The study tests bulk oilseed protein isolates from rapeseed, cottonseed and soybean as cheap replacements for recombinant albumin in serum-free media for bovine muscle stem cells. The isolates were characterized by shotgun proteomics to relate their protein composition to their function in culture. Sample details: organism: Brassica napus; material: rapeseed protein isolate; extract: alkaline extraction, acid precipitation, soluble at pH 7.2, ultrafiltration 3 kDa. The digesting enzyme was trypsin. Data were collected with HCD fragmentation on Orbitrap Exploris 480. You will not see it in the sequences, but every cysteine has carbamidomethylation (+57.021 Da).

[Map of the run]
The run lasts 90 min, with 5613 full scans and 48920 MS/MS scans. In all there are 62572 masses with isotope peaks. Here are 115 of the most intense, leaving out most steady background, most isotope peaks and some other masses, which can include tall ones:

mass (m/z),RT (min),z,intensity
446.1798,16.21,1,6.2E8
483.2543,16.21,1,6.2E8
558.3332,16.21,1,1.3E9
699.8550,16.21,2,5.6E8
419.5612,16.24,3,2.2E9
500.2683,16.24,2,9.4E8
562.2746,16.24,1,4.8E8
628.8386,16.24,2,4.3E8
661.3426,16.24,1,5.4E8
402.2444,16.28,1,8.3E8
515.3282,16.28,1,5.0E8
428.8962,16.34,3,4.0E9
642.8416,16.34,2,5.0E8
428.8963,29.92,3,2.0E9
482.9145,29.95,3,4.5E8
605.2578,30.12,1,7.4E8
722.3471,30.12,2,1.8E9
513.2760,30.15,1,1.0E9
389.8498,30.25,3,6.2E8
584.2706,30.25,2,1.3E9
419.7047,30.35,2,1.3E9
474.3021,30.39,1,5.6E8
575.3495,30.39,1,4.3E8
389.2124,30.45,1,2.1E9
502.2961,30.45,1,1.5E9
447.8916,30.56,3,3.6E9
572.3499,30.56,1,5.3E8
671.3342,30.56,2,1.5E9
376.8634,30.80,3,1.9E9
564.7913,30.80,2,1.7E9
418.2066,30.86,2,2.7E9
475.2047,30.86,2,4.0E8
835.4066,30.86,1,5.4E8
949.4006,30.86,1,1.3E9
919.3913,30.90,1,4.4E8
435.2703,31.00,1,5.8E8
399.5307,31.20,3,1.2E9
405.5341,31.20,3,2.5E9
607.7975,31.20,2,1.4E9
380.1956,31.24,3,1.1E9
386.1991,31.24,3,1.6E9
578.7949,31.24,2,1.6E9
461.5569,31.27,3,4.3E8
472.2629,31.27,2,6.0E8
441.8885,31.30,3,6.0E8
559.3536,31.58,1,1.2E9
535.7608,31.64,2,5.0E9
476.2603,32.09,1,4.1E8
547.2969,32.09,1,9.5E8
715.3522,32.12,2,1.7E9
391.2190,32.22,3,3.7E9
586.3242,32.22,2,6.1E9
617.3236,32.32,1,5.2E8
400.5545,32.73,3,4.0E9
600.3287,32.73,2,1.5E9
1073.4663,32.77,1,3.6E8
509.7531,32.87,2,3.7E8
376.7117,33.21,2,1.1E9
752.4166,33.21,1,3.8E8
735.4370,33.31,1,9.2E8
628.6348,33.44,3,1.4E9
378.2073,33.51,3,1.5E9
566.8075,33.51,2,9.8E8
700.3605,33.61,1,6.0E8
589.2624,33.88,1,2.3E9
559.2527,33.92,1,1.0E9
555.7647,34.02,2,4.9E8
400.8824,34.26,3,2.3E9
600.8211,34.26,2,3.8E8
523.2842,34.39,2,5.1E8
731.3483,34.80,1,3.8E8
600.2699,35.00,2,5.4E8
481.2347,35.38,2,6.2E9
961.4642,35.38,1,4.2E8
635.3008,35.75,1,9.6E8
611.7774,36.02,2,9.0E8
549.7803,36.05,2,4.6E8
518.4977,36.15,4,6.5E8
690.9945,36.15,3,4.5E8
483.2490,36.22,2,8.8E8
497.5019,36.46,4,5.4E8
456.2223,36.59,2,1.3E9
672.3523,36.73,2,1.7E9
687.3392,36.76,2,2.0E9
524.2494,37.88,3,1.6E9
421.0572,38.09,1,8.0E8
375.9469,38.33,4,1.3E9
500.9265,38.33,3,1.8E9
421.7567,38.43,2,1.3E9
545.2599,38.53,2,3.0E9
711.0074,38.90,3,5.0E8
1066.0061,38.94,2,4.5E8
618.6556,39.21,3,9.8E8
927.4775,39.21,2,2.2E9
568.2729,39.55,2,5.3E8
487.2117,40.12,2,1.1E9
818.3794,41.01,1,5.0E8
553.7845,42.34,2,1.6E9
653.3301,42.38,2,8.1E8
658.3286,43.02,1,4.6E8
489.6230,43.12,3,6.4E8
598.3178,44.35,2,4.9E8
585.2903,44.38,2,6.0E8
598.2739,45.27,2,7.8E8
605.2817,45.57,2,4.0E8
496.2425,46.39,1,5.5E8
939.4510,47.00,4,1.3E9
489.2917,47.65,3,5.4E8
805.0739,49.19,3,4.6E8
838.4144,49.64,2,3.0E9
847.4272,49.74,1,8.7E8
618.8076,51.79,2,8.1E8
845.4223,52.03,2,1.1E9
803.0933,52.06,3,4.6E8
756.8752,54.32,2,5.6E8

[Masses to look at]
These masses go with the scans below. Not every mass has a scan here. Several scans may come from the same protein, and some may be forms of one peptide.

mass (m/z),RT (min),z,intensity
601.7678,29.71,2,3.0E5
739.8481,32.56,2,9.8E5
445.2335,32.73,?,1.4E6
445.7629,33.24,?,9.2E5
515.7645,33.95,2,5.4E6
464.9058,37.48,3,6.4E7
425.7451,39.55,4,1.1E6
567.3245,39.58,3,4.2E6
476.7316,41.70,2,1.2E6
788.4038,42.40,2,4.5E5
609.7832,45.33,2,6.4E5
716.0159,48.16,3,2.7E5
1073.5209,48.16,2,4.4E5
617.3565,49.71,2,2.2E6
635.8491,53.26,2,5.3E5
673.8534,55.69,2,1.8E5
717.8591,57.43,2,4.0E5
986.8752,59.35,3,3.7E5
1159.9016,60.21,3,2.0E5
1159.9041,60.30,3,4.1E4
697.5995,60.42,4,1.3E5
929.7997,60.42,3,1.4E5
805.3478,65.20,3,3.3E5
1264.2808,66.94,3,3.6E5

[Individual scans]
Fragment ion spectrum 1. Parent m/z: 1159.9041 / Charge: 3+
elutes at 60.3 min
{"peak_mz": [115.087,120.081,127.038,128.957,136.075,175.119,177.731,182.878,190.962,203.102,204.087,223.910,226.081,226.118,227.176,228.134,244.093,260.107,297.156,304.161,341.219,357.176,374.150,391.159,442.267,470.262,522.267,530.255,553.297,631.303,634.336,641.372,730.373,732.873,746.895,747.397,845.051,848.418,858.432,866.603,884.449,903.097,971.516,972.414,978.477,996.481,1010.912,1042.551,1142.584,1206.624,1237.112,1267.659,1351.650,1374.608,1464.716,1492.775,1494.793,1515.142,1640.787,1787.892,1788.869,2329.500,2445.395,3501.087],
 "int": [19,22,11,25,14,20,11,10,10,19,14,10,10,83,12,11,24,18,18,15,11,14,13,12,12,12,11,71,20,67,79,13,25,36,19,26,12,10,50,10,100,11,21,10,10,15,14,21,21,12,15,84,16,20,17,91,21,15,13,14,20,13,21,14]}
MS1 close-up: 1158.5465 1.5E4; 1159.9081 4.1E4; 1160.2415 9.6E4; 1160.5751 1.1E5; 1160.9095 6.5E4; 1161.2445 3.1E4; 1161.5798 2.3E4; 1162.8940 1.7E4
Interpretation: LINEPVEGGAEGANLFGEGMPQPQAIQVTPEER, probability 90%
Source protein: Ubiquitin receptor RAD23 (DARMORV10_A03P33000.1, A0A816VLK4)
Labelled peaks: y1 +R (175.119); y2 +E (304.161); y4 +PE (530.255); y5 +T (631.303); y6 +V (730.373); y7 +Q (858.432); y8 +I (971.516); y9 +A (1042.551); y11 +PQ (1267.659); y11²⁺ (634.336); y13 +PQ (1492.775); y13²⁺ (746.895); b2 +LI (227.176); b3 +N (341.219); b4 +E (470.262); b14 (1351.650); y6-NH3²⁺ (357.176); a4 (442.267); internal-NE-H2O (226.081); internal-PQ (226.118); internal-IN (228.134); internal-NE (244.093); internal-PQA (297.156); internal-FGEG (391.159); internal-PQPQA (522.267); imm F (120.081); y13²⁺ M+1 (747.397)

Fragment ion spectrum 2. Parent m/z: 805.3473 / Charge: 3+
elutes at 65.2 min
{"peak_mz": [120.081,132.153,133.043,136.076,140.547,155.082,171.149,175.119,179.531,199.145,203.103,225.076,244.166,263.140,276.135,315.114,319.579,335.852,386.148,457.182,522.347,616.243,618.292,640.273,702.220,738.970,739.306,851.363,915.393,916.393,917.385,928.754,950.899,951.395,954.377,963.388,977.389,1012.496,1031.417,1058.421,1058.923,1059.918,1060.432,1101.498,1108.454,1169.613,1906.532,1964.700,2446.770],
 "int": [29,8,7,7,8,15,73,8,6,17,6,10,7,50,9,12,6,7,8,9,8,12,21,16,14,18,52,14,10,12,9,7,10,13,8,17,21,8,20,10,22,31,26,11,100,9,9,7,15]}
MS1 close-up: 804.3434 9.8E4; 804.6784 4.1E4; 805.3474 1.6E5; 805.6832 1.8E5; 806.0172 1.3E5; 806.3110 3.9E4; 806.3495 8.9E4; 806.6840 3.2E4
Interpretation: no reliable match

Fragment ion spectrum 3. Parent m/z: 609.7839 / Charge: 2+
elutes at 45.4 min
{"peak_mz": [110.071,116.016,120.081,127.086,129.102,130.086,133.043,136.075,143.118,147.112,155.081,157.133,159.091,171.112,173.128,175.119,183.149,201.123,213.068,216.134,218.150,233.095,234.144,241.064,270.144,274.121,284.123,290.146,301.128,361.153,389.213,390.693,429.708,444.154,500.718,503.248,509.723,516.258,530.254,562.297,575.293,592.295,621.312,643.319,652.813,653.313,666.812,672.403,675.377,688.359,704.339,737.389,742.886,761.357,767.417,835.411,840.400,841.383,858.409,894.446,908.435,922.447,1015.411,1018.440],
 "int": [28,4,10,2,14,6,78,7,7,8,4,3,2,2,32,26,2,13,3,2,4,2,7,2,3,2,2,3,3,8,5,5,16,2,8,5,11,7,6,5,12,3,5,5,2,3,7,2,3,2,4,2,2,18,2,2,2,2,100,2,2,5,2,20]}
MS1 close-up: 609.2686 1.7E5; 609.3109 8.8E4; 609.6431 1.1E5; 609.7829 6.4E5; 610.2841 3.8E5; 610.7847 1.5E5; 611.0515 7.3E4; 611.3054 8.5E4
Interpretation: SLCPGEWVDR, probability 99%
Source protein: a variant or close relative of Alcohol dehydrogenase (HID58_025849, A0ABQ8CMA2)
Labelled peaks: y1 +R (175.119); y2 +D (290.146); y3 +V (389.213); y4 +W (575.293); y5 +E (704.339); y6 +G (761.357); y7 +P (858.409); y7²⁺ (429.708); y8 +C (1018.440); y8²⁺ (509.723); b2 +SL (201.123); b3 +C (361.153); y7-H2O (840.400); y7-NH3 (841.383); y8-H2O²⁺ (500.718); a2 (173.128); internal-PG-CO (127.086); internal-PG (155.081); internal-LC (274.121); internal-PGE (284.123); internal-CPGE (444.154); imm C(cam) (133.043); imm W (159.091)

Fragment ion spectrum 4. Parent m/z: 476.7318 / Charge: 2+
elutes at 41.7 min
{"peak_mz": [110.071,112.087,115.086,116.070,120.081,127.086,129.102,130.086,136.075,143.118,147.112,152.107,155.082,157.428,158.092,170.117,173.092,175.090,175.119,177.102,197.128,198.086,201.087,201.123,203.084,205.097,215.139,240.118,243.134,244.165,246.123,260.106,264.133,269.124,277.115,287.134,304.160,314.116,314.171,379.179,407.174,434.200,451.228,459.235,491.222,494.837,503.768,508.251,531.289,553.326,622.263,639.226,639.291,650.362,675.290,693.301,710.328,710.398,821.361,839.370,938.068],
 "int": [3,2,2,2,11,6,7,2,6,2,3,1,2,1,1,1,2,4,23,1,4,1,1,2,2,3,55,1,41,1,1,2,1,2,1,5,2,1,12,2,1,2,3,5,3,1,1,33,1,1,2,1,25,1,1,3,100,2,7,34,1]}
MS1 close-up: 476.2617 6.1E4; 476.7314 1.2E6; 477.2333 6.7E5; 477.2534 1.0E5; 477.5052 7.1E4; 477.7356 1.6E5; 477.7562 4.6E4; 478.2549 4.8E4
Interpretation: LEAMGFER, probability 99%
Source protein: Ubiquitin receptor RAD23 (DARMORV10_A03P33000.1, A0A816VLK4)
Labelled peaks: y1 +R (175.119); y2 +E (304.160); y3 +F (451.228); y4 +G (508.251); y5 +M (639.291); y6 +A (710.328); y7 +E (839.370); b2 +LE (243.134); b3 +A (314.171); y1-NH3 (158.092); y2-NH3 (287.134); y3-NH3 (434.200); y4-NH3 (491.222); y5-NH3 (622.263); y6-NH3 (693.301); y7-H2O (821.361); a2 (215.139); internal-EA-CO (173.092); internal-AM-CO (175.090); internal-GF-CO (177.102); internal-EA (201.087); internal-AM (203.084); internal-GF (205.097); internal-AMG (260.106); internal-FE (277.115); internal-AMGF (407.174); imm R-NH3 (112.087); imm F (120.081)

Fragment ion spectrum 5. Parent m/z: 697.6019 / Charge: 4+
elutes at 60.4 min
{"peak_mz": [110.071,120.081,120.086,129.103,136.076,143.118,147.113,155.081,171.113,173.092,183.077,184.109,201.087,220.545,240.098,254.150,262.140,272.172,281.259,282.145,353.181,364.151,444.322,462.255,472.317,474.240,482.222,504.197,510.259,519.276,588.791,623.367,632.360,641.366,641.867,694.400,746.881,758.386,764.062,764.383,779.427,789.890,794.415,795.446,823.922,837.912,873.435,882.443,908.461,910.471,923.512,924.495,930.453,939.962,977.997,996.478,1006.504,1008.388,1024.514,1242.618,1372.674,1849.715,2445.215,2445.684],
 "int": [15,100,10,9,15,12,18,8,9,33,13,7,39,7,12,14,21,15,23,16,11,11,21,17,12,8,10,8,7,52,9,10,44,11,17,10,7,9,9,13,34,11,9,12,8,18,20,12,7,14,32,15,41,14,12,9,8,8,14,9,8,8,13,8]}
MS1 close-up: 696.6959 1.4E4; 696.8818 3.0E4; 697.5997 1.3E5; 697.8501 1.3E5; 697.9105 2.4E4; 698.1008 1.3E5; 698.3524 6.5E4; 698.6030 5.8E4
Interpretation: EAVAEYVAHPIHVEFANMFLGSLDK, probability 65%; alternatively EAVAEYVAHPLHVEFANMFLGSLDK, probability 25%
Source protein: BnaA01g27300D protein (BnaA01g27300D, A0A078HC24)
Labelled peaks (top candidate): y1 +K (147.113); y2 +D (262.140); y4 +SL (462.255); y5 +G (519.276); y6 +L (632.360); y7 +F (779.427); y8 +M (910.471); y9 +N (1024.514); y11 +FA (1242.618); y17²⁺ (977.997); b2 +EA (201.087); b16²⁺ (882.443); y1-H2O (129.103); y9-H2O (1006.504); b2-H2O (183.077); b3-H2O (282.145); b4-H2O (353.181); b5-H2O (482.222); b14-H2O²⁺ (764.383); b15-H2O²⁺ (837.912); b16-H2O²⁺ (873.435); b17-H2O²⁺ (930.453); b18-NH3²⁺ (996.478); a2 (173.092); internal-AV-CO (143.118); internal-AV (171.113); internal-AEY (364.151); imm H (110.071); imm F (120.081); imm Y (136.076)

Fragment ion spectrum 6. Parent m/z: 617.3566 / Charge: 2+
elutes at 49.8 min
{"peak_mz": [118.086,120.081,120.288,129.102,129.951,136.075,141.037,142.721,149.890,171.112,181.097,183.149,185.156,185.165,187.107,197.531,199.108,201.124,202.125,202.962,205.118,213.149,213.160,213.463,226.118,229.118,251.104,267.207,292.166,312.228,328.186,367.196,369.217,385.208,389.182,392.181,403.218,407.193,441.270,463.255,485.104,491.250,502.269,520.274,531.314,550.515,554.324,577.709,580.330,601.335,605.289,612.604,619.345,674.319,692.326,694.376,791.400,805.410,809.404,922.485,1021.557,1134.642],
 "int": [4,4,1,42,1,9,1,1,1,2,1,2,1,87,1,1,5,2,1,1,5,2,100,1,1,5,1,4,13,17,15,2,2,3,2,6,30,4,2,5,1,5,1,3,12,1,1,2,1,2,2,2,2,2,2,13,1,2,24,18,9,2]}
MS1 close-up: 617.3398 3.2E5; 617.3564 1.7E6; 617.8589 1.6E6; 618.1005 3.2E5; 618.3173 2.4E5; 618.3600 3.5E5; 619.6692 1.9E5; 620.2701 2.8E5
Interpretation: VLVIDYKPTSV, probability 99%
Source protein: BnaA01g27300D protein (BnaA01g27300D, A0A078HC24)
Labelled peaks: y1 +V (118.086); y2 +S (205.118); y4 +PT (403.218); y5 +K (531.314); y6 +Y (694.376); y7 +D (809.404); y8 +I (922.485); y9 +V (1021.557); y10 +L (1134.642); b2 +VL (213.160); b3 +V (312.228); y2-H2O (187.107); y4-H2O (385.208); y7-H2O (791.400); a2 (185.165); internal-PT-CO (171.112); internal-PT-H2O (181.097); internal-PT (199.108); internal-ID-CO (201.124); internal-ID (229.118); internal-YK (292.166); internal-VID (328.186); internal-IDY (392.181); internal-DYK (407.193); internal-LVID (441.270); internal-VIDY (491.250); internal-IDYK (520.274); imm Y (136.075)

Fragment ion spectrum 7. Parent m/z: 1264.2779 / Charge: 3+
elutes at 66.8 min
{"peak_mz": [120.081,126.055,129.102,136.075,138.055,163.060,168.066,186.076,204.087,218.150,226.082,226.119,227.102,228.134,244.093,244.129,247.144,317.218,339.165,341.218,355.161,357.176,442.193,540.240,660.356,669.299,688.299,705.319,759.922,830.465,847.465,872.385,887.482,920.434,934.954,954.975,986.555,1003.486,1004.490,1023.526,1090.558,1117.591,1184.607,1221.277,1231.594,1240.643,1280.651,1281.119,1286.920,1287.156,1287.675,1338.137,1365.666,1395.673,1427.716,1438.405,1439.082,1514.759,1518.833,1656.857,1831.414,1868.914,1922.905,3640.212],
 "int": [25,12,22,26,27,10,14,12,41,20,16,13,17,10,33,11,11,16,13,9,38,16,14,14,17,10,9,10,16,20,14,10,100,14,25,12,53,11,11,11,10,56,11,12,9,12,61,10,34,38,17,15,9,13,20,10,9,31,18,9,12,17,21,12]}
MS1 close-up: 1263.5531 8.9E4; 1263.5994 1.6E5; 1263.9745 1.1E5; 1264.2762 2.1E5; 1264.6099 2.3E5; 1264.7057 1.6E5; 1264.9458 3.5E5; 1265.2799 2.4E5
Interpretation: ENINSFQGLLDGKYDDLPEQSFYMVGGIDEVVAK, probability 99%
Source protein: ATP synthase subunit beta (DARMORV10_C03P04510.1, A0A816HVF7)
Labelled peaks: y2 +AK (218.150); y3 +V (317.218); y6 +DEV (660.356); y8 +GI (830.465); y9 +G (887.482); y10 +V (986.555); y11 +M (1117.591); y12 +Y (1280.651); y13 +F (1427.716); y14 +S (1514.759); y17 +PEQ (1868.914); y17²⁺ (934.954); y24²⁺ (1338.137); b2 +EN (244.093); b3 +I (357.176); b6 +NSF (705.319); b9 +QGL (1003.486); b11 +LD (1231.594); b17 (1922.905); y1-H2O (129.102); b2-H2O (226.082); b3-H2O (339.165); b5-H2O (540.240); b6-NH3 (688.299); b8-H2O (872.385); internal-PE (227.102); internal-NI (228.134); internal-PEQ (355.161); internal-PEQS (442.193); imm F (120.081); imm Y (136.075); b9 M+1 (1004.490)

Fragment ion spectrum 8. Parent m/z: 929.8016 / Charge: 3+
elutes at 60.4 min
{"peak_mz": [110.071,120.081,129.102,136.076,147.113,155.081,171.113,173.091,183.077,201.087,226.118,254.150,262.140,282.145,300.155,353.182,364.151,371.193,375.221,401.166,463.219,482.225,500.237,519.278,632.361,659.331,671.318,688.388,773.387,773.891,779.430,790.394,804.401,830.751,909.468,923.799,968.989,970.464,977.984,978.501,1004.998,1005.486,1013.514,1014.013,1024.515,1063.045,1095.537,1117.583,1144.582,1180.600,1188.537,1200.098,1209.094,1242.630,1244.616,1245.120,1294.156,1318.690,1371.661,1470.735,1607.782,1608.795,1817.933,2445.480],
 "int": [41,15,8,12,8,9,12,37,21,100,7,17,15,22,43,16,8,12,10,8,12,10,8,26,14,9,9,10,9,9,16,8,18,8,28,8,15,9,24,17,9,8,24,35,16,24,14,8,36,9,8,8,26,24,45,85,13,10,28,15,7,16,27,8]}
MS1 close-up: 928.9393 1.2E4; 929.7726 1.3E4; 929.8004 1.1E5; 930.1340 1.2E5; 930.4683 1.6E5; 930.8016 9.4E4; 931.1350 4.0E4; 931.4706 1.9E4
Interpretation: EAVAEYVAHPIHVEFANMFLGSLDK, probability 70%; alternatively EAVAEYVAHPLHVEFANMFLGSLDK, probability 30%
Source protein: BnaA01g27300D protein (BnaA01g27300D, A0A078HC24)
Labelled peaks (top candidate): y1 +K (147.113); y2 +D (262.140); y3 +L (375.221); y5 +GS (519.278); y6 +L (632.361); y7 +F (779.430); y9 +NM (1024.515); y11 +FA (1242.630); y12 +E (1371.661); y13 +V (1470.735); y14 +H (1607.782); y14²⁺ (804.401); y16 +PI (1817.933); y16²⁺ (909.468); y18²⁺ +AH (1013.514); y19²⁺ +V (1063.045); y20²⁺ +Y (1144.582); y21²⁺ +E (1209.094); y22²⁺ +A (1244.616); y23²⁺ +V (1294.156); b2 +EA (201.087); b3 +V (300.155); b4 +A (371.193); b5 +E (500.237); b9 (970.464); b11 +PI (1180.600); b12²⁺ +H (659.331); b14²⁺ +VE (773.387); y1-H2O (129.102); y17-H2O²⁺ (968.989); y21-H2O²⁺ (1200.098); b2-H2O (183.077); b3-H2O (282.145); b4-H2O (353.182); b5-H2O (482.225); a2 (173.091); parent-H2O³⁺ (923.799); internal-AV (171.113); internal-AEY (364.151); internal-VAEY (463.219); imm H (110.071); imm F (120.081); imm Y (136.076); b14²⁺ M+1 (773.891); y18²⁺ M+1 (1014.013); y22²⁺ M+1 (1245.120)

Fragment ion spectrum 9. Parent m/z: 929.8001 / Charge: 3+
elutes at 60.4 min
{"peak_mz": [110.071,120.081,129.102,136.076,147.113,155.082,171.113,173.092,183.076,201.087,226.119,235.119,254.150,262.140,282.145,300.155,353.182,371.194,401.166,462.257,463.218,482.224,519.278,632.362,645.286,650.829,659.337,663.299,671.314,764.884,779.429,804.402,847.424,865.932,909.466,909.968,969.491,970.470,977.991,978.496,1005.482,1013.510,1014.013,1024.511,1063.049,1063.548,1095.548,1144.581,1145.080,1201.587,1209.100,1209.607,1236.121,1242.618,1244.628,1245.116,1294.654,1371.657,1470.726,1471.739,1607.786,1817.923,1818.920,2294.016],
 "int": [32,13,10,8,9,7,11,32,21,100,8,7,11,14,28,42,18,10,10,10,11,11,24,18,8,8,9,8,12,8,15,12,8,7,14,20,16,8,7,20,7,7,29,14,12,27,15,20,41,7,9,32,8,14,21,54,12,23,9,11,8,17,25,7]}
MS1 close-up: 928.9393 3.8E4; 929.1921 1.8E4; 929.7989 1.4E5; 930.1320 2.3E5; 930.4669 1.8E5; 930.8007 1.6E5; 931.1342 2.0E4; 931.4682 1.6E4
Interpretation: EAVAEYVAHPIHVEFANMFLGSLDK, probability 70%; alternatively EAVAEYVAHPLHVEFANMFLGSLDK, probability 30%
Source protein: BnaA01g27300D protein (BnaA01g27300D, A0A078HC24)
Labelled peaks (top candidate): y1 +K (147.113); y2 +D (262.140); y4 +SL (462.257); y5 +G (519.278); y6 +L (632.362); y7 +F (779.429); y9 +NM (1024.511); y10 +A (1095.548); y11 +F (1242.618); y12 +E (1371.657); y13 +V (1470.726); y14 +H (1607.786); y14²⁺ (804.402); y16 +PI (1817.923); y16²⁺ (909.466); y17²⁺ +H (977.991); y18²⁺ +A (1013.510); y19²⁺ +V (1063.049); y20²⁺ +Y (1144.581); y21²⁺ +E (1209.100); y22²⁺ +A (1244.628); b2 +EA (201.087); b3 +V (300.155); b4 +A (371.194); b6 +EY (663.299); b9 +VAH (970.470); b12²⁺ +PIH (659.337); y1-H2O (129.102); y17-NH3²⁺ (969.491); b2-H2O (183.076); b3-H2O (282.145); b4-H2O (353.182); b5-H2O (482.224); b6-H2O (645.286); a2 (173.092); internal-AV (171.113); internal-HP (235.119); internal-VAEY (463.218); imm H (110.071); imm F (120.081); imm Y (136.076); y16²⁺ M+1 (909.968); y19²⁺ M+1 (1063.548); y20²⁺ M+1 (1145.080); y13 M+1 (1471.739); y16 M+1 (1818.920)

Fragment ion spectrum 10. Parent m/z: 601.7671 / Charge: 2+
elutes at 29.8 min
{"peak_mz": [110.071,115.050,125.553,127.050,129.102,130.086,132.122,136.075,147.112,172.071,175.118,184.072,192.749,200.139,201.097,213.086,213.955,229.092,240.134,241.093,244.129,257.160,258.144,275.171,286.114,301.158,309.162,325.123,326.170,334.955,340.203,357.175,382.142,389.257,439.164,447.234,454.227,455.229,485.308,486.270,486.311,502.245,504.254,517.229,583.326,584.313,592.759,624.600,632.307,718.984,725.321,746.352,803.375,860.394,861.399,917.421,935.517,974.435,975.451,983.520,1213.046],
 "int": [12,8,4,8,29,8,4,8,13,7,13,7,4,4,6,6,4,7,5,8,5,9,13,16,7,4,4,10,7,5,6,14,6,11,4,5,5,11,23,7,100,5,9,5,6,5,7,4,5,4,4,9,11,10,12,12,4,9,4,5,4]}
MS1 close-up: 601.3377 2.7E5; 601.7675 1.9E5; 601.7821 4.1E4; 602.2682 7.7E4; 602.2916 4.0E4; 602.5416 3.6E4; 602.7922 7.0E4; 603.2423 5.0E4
Interpretation: GGGGGGGGGGQGGGWK, probability 99%
Source protein: hypothetical protein (DARMORV10_A08P09860.1, A0A817A308)
Labelled peaks: y1 +K (147.112); y4 +GGW (447.234); y5 +G (504.254); y6 +Q (632.307); y8 +GG (746.352); y9 +G (803.375); y10 +G (860.394); y11 +G (917.421); y12 +G (974.435); b2 +GG (115.050); b3 +G (172.071); b4 +G (229.092); b5 +G (286.114); y1-H2O (129.102); y1-NH3 (130.086); b6-H2O (325.123); b7-H2O (382.142); b8-H2O (439.164); a4 (201.097); parent-H2O²⁺ (592.759)

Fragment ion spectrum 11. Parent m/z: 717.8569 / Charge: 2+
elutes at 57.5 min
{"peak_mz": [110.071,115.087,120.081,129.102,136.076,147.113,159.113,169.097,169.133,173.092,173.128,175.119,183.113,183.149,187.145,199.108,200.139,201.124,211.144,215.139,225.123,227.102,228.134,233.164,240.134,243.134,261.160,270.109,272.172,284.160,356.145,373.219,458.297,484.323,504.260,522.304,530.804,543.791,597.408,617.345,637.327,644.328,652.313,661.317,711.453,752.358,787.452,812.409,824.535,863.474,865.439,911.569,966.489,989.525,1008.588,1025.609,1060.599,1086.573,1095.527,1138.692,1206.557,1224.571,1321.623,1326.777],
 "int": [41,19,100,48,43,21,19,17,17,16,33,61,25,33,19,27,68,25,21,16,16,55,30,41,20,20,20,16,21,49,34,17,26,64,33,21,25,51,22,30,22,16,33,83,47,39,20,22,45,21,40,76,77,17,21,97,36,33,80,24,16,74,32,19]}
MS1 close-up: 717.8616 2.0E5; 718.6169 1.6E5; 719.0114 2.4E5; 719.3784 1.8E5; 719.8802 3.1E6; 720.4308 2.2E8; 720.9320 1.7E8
Interpretation: LPEETLDDFLSR, probability 99%
Source protein: hypothetical protein (DARMORV10_A01P18620.1, A0A816XSH9)
Labelled peaks: y1 +R (175.119); y4 +FLS (522.304); y5 +D (637.327); y6 +D (752.358); y7 +L (865.439); y8 +T (966.489); y9 +E (1095.527); y10 +E (1224.571); y11 +P (1321.623); y11²⁺ (661.317); b2 +LP (211.144); y10-H2O (1206.557); y11-H2O²⁺ (652.313); a2 (183.149); internal-PEE (356.145); imm F (120.081)

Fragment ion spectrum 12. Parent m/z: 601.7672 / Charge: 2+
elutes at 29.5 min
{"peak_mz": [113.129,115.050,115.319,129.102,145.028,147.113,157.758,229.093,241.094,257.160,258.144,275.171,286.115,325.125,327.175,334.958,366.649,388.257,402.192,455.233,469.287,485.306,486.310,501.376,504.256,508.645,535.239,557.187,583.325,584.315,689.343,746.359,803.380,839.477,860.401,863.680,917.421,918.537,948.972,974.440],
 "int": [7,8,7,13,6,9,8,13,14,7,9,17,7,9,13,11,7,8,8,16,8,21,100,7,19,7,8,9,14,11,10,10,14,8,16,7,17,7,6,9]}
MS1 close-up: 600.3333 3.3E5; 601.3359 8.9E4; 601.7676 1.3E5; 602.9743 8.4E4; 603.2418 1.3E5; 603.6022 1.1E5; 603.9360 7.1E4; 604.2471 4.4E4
Same precursor as scan 10 and at about the same time. Shared peaks include that scan's b5, y1, y5, y8, y9, y10, y11 and y12.
Interpretation: GGGGGGGGGGQGGGWK, probability 99%
Source protein: hypothetical protein (DARMORV10_A08P09860.1, A0A817A308)
Labelled peaks: y1 +K (147.113); y5 (504.256); y7 +GQ (689.343); y8 +G (746.359); y9 +G (803.380); y9²⁺ (402.192); y10 +G (860.401); y11 +G (917.421); y12 +G (974.440); b2 +GG (115.050); b4 +GG (229.093); b5 +G (286.115); y1-H2O (129.102); b6-H2O (325.125)

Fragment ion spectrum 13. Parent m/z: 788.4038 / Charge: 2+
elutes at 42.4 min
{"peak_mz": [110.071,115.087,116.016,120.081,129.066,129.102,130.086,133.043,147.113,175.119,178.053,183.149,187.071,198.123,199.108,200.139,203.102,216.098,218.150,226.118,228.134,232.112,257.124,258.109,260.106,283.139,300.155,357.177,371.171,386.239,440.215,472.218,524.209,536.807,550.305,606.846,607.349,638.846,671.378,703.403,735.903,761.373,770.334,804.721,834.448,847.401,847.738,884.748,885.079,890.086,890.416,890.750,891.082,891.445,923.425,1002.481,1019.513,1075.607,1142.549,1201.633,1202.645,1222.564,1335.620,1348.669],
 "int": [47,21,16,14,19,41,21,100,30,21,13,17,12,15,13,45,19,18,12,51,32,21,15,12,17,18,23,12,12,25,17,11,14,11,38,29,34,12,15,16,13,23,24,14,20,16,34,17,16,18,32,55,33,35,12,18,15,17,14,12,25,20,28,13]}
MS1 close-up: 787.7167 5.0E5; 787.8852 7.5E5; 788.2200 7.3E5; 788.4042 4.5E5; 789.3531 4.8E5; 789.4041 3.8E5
Interpretation: NIETVQGADVYPAAK, probability 99%
Source protein: Ubiquitin receptor RAD23 (DARMORV10_A03P33000.1, A0A816VLK4)
Labelled peaks: y1 +K (147.113); y2 +A (218.150); y4 +PA (386.239); y8 (834.448); y9 +G (891.445); y10 +Q (1019.513); y13 +ETV (1348.669); b2 +NI (228.134); b3 +E (357.177); y1-H2O (129.102); y1-NH3 (130.086); y10-NH3 (1002.481); y12-H2O (1201.633); b4-H2O (440.215); a2 (200.139); internal-QGA (257.124)

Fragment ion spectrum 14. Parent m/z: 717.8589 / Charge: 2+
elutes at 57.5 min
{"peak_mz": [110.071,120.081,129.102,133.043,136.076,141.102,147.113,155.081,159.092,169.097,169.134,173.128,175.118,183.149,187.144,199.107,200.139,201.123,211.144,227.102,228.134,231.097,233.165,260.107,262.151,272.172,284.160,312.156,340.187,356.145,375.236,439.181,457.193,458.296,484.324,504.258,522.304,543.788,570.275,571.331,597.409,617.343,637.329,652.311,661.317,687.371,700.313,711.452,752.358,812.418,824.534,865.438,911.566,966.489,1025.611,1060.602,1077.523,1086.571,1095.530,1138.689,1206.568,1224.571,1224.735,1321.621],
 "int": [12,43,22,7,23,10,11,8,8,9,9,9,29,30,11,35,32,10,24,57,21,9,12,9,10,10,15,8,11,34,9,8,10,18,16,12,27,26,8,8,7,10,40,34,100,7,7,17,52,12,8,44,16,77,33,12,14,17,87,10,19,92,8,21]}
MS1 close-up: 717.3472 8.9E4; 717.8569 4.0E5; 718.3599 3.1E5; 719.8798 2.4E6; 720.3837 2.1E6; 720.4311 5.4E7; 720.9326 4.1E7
Same precursor as scan 11 and at about the same time. Recurring here: that scan's y5, y6, y7, y8, y9, y10, y11 and y11²⁺.
Interpretation: LPEETLDDFLSR, probability 99%
Source protein: hypothetical protein (DARMORV10_A01P18620.1, A0A816XSH9)
Labelled peaks: y1 +R (175.118); y2 +S (262.151); y3 +L (375.236); y4 +F (522.304); y5 +D (637.329); y6 +D (752.358); y7 +L (865.438); y8 +T (966.489); y9 +E (1095.530); y10 +E (1224.571); y11 +P (1321.621); y11²⁺ (661.317); b2 +LP (211.144); b3 +E (340.187); b5 +ET (570.275); y9-H2O (1077.523); y10-H2O (1206.568); y11-H2O²⁺ (652.311); a2 (183.149); internal-LS-CO (173.128); internal-PE-CO (199.107); internal-LS (201.123); internal-PE (227.102); internal-ET (231.097); internal-PEE (356.145); internal-PEET (457.193); imm F (120.081)

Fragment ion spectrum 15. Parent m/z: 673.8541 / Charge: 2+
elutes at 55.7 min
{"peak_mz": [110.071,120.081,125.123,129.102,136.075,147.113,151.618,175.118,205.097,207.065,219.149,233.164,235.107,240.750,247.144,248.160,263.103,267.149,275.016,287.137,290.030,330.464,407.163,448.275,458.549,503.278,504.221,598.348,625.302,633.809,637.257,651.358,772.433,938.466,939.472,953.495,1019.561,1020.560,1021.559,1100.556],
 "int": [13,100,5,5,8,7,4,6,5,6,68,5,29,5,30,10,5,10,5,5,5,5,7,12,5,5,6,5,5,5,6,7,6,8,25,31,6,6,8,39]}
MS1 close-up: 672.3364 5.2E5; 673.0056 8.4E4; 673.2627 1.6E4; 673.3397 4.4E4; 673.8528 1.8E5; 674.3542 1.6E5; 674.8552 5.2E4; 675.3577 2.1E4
Interpretation: VFFGSDFVTVTK, probability 80%; alternatively something unlisted, probability 20%
Source protein: RRM domain-containing protein (HID58_096357, A0ABQ7X0R2), if the peptide is right
Labelled peaks: y1 +K (147.113); y2 +T (248.160); y4 +TV (448.275); y9 (953.495); y10 +F (1100.556); b2 +VF (247.144); y1-H2O (129.102); a2 (219.149); internal-FG (205.097); internal-DF-CO (235.107); internal-DF (263.103); imm F (120.081)

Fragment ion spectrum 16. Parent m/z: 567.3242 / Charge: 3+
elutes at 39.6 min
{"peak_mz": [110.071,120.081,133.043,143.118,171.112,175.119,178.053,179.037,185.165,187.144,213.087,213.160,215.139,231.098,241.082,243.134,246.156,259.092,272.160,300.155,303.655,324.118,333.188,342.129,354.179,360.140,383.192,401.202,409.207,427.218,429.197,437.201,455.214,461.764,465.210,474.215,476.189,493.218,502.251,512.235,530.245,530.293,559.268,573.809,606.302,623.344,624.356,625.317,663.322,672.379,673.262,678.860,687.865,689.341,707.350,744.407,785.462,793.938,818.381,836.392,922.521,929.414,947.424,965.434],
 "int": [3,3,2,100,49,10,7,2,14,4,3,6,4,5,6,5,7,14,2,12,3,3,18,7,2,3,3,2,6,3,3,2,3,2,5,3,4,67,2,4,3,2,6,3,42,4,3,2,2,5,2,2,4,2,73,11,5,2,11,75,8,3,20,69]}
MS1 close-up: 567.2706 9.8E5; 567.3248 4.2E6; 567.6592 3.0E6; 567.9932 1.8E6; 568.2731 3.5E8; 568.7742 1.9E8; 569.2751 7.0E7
Interpretation: LVLEVSHHLGQNVVR, probability 90%
Source protein: ATP synthase subunit beta (DARMORV10_C03P04510.1, A0A816HVF7)
Labelled peaks: y1 +R (175.119); y6 (672.379); y7 +L (785.462); y8 +H (922.521); y8²⁺ (461.764); y9²⁺ +H (530.293); y10²⁺ +S (573.809); y11²⁺ +V (623.344); y12²⁺ +E (687.865); y13²⁺ +L (744.407); y14²⁺ +V (793.938); b2 +LV (213.160); y12-H2O²⁺ (678.860); a2 (185.165); imm H (110.071)

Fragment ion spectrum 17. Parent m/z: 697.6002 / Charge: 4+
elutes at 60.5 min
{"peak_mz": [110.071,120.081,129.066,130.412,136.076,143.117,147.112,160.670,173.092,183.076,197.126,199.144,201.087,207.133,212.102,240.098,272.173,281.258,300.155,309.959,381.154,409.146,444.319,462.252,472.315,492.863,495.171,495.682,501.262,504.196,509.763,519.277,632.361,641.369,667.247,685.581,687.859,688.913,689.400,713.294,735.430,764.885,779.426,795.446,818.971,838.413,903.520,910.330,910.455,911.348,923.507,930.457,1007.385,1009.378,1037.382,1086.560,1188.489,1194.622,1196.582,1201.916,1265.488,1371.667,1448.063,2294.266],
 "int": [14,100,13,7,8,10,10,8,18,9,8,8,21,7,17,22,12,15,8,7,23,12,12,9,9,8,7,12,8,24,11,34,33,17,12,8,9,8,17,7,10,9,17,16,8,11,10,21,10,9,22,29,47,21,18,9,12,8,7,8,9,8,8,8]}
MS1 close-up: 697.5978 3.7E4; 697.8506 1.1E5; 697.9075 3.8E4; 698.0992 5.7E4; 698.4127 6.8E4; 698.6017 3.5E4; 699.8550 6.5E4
Interpretation: EAVAEYVAHPIHVEFANMFLGSLDK, probability 65%; alternatively EAVAEYVAHPLHVEFANMFLGSLDK, probability 25%
Source protein: BnaA01g27300D protein (BnaA01g27300D, A0A078HC24)
Labelled peaks (top candidate): y1 +K (147.112); y4 +SLD (462.252); y5 +G (519.277); y6 +L (632.361); y7 +F (779.426); y12 (1371.667); b2 +EA (201.087); b3 +V (300.155); y5-H2O (501.262); b2-H2O (183.076); b17-H2O²⁺ (930.457); a2 (173.092); imm H (110.071); imm F (120.081); imm Y (136.076)

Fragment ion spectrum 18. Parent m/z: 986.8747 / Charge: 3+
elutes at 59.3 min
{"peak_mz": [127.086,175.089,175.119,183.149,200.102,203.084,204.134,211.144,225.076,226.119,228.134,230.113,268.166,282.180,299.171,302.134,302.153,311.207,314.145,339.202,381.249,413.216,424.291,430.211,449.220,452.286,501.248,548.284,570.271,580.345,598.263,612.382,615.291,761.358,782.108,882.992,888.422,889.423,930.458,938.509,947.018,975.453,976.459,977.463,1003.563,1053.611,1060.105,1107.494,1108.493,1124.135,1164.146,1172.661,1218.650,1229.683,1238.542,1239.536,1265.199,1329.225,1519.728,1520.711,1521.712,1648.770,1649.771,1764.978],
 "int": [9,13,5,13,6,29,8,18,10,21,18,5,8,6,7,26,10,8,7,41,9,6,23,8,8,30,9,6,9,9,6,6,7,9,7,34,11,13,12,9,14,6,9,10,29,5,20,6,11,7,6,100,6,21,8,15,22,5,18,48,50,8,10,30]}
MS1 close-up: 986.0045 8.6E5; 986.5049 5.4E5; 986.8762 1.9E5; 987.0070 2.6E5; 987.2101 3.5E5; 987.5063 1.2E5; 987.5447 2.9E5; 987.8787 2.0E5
Interpretation: AMVQANPQILQPMLQELGK(me)QNPQLVR, probability 80%; alternatively something unlisted, probability 20%
Source protein: a variant or close relative of Ubiquitin receptor RAD23 (DARMORV10_A03P33000.1, A0A816VLK4), if the peptide is right
Labelled peaks: y1 +R (175.119); y5 (612.382); y9 (1053.611); y15 (1764.978); y15²⁺ (882.992); y16²⁺ +Q (947.018); y17²⁺ +L (1003.563); y18²⁺ +I (1060.105); y19²⁺ +Q (1124.135); y20²⁺ +P (1172.661); y21²⁺ +N (1229.683); y22²⁺ +A (1265.199); y23²⁺ +Q (1329.225); b2 +AM (203.084); b3 +V (302.153); b4 +Q (430.211); b5 +A (501.248); b6 +N (615.291); y16-NH3²⁺ (938.509); y20-NH3²⁺ (1164.146); b6-NH3 (598.263); a2 (175.089); internal-QA (200.102); internal-PQ (226.119); internal-VQ (228.134); internal-VQA (299.171); internal-QAN (314.145); internal-PQI (339.202); internal-VQAN (413.216); internal-PQIL (452.286); internal-PQILQ (580.345)

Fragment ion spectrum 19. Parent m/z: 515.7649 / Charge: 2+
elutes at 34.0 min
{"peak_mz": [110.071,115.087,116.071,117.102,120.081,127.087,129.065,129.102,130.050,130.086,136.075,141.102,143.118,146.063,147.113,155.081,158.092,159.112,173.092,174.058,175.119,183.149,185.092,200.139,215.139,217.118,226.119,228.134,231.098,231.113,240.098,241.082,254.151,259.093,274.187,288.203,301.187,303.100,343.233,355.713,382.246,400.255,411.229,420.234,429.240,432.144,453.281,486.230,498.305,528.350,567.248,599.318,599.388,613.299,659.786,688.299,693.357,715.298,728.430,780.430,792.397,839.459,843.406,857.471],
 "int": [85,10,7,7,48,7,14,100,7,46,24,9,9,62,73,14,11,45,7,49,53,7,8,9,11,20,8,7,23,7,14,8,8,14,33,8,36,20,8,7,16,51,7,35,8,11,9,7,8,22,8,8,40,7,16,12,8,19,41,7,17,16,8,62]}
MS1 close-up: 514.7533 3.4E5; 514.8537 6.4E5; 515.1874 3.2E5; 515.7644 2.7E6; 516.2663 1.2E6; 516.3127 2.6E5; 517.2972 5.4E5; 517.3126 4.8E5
Interpretation: (ac)-MEEAKGPVK, probability 99%
Source protein: BnaA01g27300D protein (BnaA01g27300D, A0A078HC24)
Labelled peaks: y1 +K (147.113); y3 +PV (343.233); y4 +G (400.255); y5 +K (528.350); y6 +A (599.388); y7 +E (728.430); y8 +E (857.471); y8²⁺ (429.240); b1 +(ac)-M (174.058); b2 +E (303.100); b3 +E (432.144); b6 +AKG (688.299); y1-H2O (129.102); y1-NH3 (130.086); y4-H2O (382.246); y7-H2O²⁺ (355.713); y8-H2O (839.459); y8-H2O²⁺ (420.234); a1 (146.063); internal-GP-CO (127.087); internal-GP (155.081); internal-AK (200.139); internal-EE-CO (231.098); internal-EE-H2O (241.082); internal-GPV (254.151); internal-EE (259.093)

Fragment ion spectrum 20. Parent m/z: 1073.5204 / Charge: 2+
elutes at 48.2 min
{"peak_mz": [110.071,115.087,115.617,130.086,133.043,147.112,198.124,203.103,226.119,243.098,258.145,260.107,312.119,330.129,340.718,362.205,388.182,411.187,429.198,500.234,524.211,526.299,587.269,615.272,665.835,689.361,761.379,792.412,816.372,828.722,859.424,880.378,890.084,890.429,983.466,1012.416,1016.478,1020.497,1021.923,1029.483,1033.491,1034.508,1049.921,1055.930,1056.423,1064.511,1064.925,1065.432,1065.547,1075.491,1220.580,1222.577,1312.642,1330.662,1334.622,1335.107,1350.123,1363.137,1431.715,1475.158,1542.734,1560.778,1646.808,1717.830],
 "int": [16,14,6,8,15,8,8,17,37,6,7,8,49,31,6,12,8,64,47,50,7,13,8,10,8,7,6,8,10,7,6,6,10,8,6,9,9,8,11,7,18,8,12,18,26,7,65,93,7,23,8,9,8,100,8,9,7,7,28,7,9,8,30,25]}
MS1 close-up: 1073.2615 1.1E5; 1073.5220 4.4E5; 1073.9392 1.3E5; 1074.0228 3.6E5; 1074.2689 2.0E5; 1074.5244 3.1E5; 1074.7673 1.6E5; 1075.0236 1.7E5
Interpretation: (ac)-AESVASQTPSLSEQYHLEK, probability 99%
Source protein: Alcohol dehydrogenase (HID58_025849, A0ABQ8CMA2)
Labelled peaks: y1 +K (147.112); y4 +HLE (526.299); y5 +Y (689.361); y8 +SEQ (1033.491); y11 +PSL (1330.662); y11²⁺ (665.835); y12 +T (1431.715); y14 +SQ (1646.808); y15 +A (1717.830); y15²⁺ (859.424); b2 +(ac)-AE (243.098); b3 +S (330.129); b4 +V (429.198); b5 +A (500.234); b6 +S (587.269); b8 +QT (816.372); y1-NH3 (130.086); y2-H2O (258.145); y8-NH3 (1016.478); y11-H2O (1312.642); y13-NH3 (1542.734); b3-H2O (312.119); b4-H2O (411.187); parent-H2O²⁺ (1064.511); internal-ASQT (388.182); imm H (110.071)

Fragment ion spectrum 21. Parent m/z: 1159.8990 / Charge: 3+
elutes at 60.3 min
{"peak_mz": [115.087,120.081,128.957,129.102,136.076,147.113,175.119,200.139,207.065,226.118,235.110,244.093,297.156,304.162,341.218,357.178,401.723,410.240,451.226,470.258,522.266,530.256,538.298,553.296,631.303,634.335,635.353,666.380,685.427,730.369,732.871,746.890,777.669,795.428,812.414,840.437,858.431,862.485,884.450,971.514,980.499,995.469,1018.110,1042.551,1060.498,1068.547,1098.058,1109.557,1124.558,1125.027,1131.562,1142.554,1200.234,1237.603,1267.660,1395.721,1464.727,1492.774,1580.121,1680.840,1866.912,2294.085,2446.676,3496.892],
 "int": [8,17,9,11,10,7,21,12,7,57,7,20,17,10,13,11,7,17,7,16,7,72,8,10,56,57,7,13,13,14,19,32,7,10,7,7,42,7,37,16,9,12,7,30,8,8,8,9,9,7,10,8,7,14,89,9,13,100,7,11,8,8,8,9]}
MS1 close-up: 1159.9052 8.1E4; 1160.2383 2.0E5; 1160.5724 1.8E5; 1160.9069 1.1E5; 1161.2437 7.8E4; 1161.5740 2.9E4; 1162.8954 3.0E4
The same precursor as scan 1 and at about the same time. Shared peaks include that scan's y6, y7, y8, y9, y11, y11²⁺, y13 and y13²⁺.
Interpretation: LINEPVEGGAEGANLFGEGMPQPQAIQVTPEER, probability 99%
Source protein: Ubiquitin receptor RAD23 (DARMORV10_A03P33000.1, A0A816VLK4)
Labelled peaks: y1 +R (175.119); y2 +E (304.162); y4 +PE (530.256); y5 +T (631.303); y6 +V (730.369); y7 +Q (858.431); y8 +I (971.514); y9 +A (1042.551); y11 +PQ (1267.660); y11²⁺ (634.335); y12 +Q (1395.721); y13 +P (1492.774); y13²⁺ (746.890); y14²⁺ +M (812.414); y15 +G (1680.840); y17 +GE (1866.912); b3 +LIN (341.218); b4 +E (470.258); b6 +PV (666.380); b7 +E (795.428); b10 +GGA (980.499); b11 +E (1109.557); b13 +GA (1237.603); b15 +NL (1464.727); y6-NH3²⁺ (357.178); internal-PQ (226.118); internal-NE (244.093); internal-PQA (297.156); internal-PQAI (410.240); internal-PQPQ (451.226); internal-PQPQA (522.266); internal-PQAIQ (538.298); internal-PQPQAI (635.353); imm F (120.081)

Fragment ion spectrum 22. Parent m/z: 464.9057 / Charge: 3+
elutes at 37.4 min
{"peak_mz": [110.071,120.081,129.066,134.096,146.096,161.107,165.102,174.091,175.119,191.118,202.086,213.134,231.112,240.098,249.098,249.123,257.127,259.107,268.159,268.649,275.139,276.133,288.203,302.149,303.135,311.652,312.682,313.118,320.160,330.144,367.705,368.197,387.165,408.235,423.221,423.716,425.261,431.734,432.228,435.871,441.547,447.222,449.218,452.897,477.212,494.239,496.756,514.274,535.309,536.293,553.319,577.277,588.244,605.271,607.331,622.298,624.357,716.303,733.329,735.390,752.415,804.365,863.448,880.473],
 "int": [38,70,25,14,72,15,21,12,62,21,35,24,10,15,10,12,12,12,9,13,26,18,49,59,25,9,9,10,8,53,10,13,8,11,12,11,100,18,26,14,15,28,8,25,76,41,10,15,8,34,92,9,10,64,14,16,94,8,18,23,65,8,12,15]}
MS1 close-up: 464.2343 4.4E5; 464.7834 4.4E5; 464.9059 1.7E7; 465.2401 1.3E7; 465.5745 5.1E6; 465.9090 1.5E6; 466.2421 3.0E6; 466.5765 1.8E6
Interpretation: NSQQFQALRAMV, probability 80%; alternatively FESIYEAQHLR, probability 10%
Source protein: Ubiquitin receptor RAD23 (DARMORV10_A03P33000.1, A0A816VLK4), if the peptide is right
Labelled peaks (top candidate): y2 +MV (249.123); y3 +A (320.160); b2 +NS (202.086); b3 +Q (330.144); b5 +QF (605.271); b6 +Q (733.329); b7 +A (804.365); b3-NH3 (313.118); b5-NH3 (588.244); b6-NH3 (716.303); a3 (302.149); a5 (577.277); imm F (120.081)

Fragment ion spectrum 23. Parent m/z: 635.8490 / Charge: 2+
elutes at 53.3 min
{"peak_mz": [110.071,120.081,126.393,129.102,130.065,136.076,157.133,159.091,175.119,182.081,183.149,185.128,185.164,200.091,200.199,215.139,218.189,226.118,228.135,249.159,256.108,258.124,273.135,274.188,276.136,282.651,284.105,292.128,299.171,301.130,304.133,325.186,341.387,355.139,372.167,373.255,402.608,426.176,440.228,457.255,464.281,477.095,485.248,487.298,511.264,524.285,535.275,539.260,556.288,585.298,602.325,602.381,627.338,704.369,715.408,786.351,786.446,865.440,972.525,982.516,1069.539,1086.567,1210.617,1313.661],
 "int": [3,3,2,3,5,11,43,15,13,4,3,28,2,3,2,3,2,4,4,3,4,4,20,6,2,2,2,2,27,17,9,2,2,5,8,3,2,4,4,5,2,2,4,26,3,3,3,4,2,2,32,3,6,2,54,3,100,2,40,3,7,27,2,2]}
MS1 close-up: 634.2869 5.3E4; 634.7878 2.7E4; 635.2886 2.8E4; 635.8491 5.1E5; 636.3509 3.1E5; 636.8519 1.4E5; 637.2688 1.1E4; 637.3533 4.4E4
Interpretation: ALNWAIDNVVR, probability 99%
Source protein: hypothetical protein (DARMORV10_A05P32710.1, A0A816UCQ3)
Labelled peaks: y1 +R (175.119); y2 +V (274.188); y3 +V (373.255); y4 +N (487.298); y5 +D (602.325); y6 +I (715.408); y7 +A (786.446); y8 +W (972.525); y9 +N (1086.567); b2 +AL (185.128); b3 +N (299.171); b4 +W (485.248); b5 +A (556.288); y5-NH3 (585.298); y9-NH3 (1069.539); y9-NH3²⁺ (535.275); b5-NH3 (539.260); a2 (157.133); a4 (457.255); parent-NH3²⁺ (627.338); internal-LN (228.135); internal-WA (258.124); internal-NW-CO (273.135); internal-NW (301.130); internal-NWA (372.167); imm W (159.091)

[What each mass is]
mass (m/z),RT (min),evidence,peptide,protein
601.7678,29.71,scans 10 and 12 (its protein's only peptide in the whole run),GGGGGGGGGGQGGGWK,hypothetical protein (A0A817A308) (rests on one peptide)
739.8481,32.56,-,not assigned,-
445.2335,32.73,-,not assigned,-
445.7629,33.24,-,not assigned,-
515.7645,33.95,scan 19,(ac)-MEEAKGPVK,BnaA01g27300D protein (A0A078HC24)
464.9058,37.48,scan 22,NSQQFQALRAMV (uncertain),"Ubiquitin receptor RAD23 (A0A816VLK4), if the peptide is right"
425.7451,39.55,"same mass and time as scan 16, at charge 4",LVLEVSHHLGQNVVR,ATP synthase subunit beta (A0A816HVF7)
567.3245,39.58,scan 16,LVLEVSHHLGQNVVR,ATP synthase subunit beta (A0A816HVF7)
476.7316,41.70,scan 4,LEAMGFER,Ubiquitin receptor RAD23 (A0A816VLK4)
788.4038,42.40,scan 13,NIETVQGADVYPAAK,Ubiquitin receptor RAD23 (A0A816VLK4)
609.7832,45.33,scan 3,SLCPGEWVDR,a variant or close relative of Alcohol dehydrogenase (A0ABQ8CMA2)
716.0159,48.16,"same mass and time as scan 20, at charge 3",(ac)-AESVASQTPSLSEQYHLEK,Alcohol dehydrogenase (A0ABQ8CMA2)
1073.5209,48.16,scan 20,(ac)-AESVASQTPSLSEQYHLEK,Alcohol dehydrogenase (A0ABQ8CMA2)
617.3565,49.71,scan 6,VLVIDYKPTSV,BnaA01g27300D protein (A0A078HC24)
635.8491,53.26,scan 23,ALNWAIDNVVR,hypothetical protein (A0A816UCQ3)
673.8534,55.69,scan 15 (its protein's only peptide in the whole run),VFFGSDFVTVTK (uncertain),"RRM domain-containing protein (A0ABQ7X0R2), if the peptide is right (rests on one peptide)"
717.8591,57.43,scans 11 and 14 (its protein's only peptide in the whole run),LPEETLDDFLSR,hypothetical protein (A0A816XSH9) (rests on one peptide)
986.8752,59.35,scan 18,AMVQANPQILQPMLQELGK(me)QNPQLVR (uncertain),"a variant or close relative of Ubiquitin receptor RAD23 (A0A816VLK4), if the peptide is right"
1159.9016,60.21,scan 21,LINEPVEGGAEGANLFGEGMPQPQAIQVTPEER,Ubiquitin receptor RAD23 (A0A816VLK4)
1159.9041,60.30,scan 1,LINEPVEGGAEGANLFGEGMPQPQAIQVTPEER,Ubiquitin receptor RAD23 (A0A816VLK4)
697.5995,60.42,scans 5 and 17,EAVAEYVAHPIHVEFANMFLGSLDK (I or L uncertain),BnaA01g27300D protein (A0A078HC24)
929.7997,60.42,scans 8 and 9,EAVAEYVAHPIHVEFANMFLGSLDK (I or L uncertain),BnaA01g27300D protein (A0A078HC24)
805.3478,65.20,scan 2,not assigned,-
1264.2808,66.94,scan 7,ENINSFQGLLDGKYDDLPEQSFYMVGGIDEVVAK,ATP synthase subunit beta (A0A816HVF7)

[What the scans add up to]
- Scans 1, 4, 13 and 21: 3 peptides of Ubiquitin receptor RAD23 (DARMORV10_A03P33000.1, A0A816VLK4). These scans cover residues 29-43, 326-358 and 364-371 of its 401 residues. Scans 18 and 22 may belong here too.
- Scans 3 and 20: 2 peptides of Alcohol dehydrogenase (HID58_025849, A0ABQ8CMA2) or of its close relatives.
- Scans 5, 6, 8, 9, 17 and 19: 3 peptides of BnaA01g27300D protein (BnaA01g27300D, A0A078HC24). These scans cover residues 1-9 and 72-107 of its 107 residues.
- Scans 7 and 16: 2 peptides of ATP synthase subunit beta (DARMORV10_C03P04510.1, A0A816HVF7). These scans cover residues 120-134 and 513-546 of its 556 residues.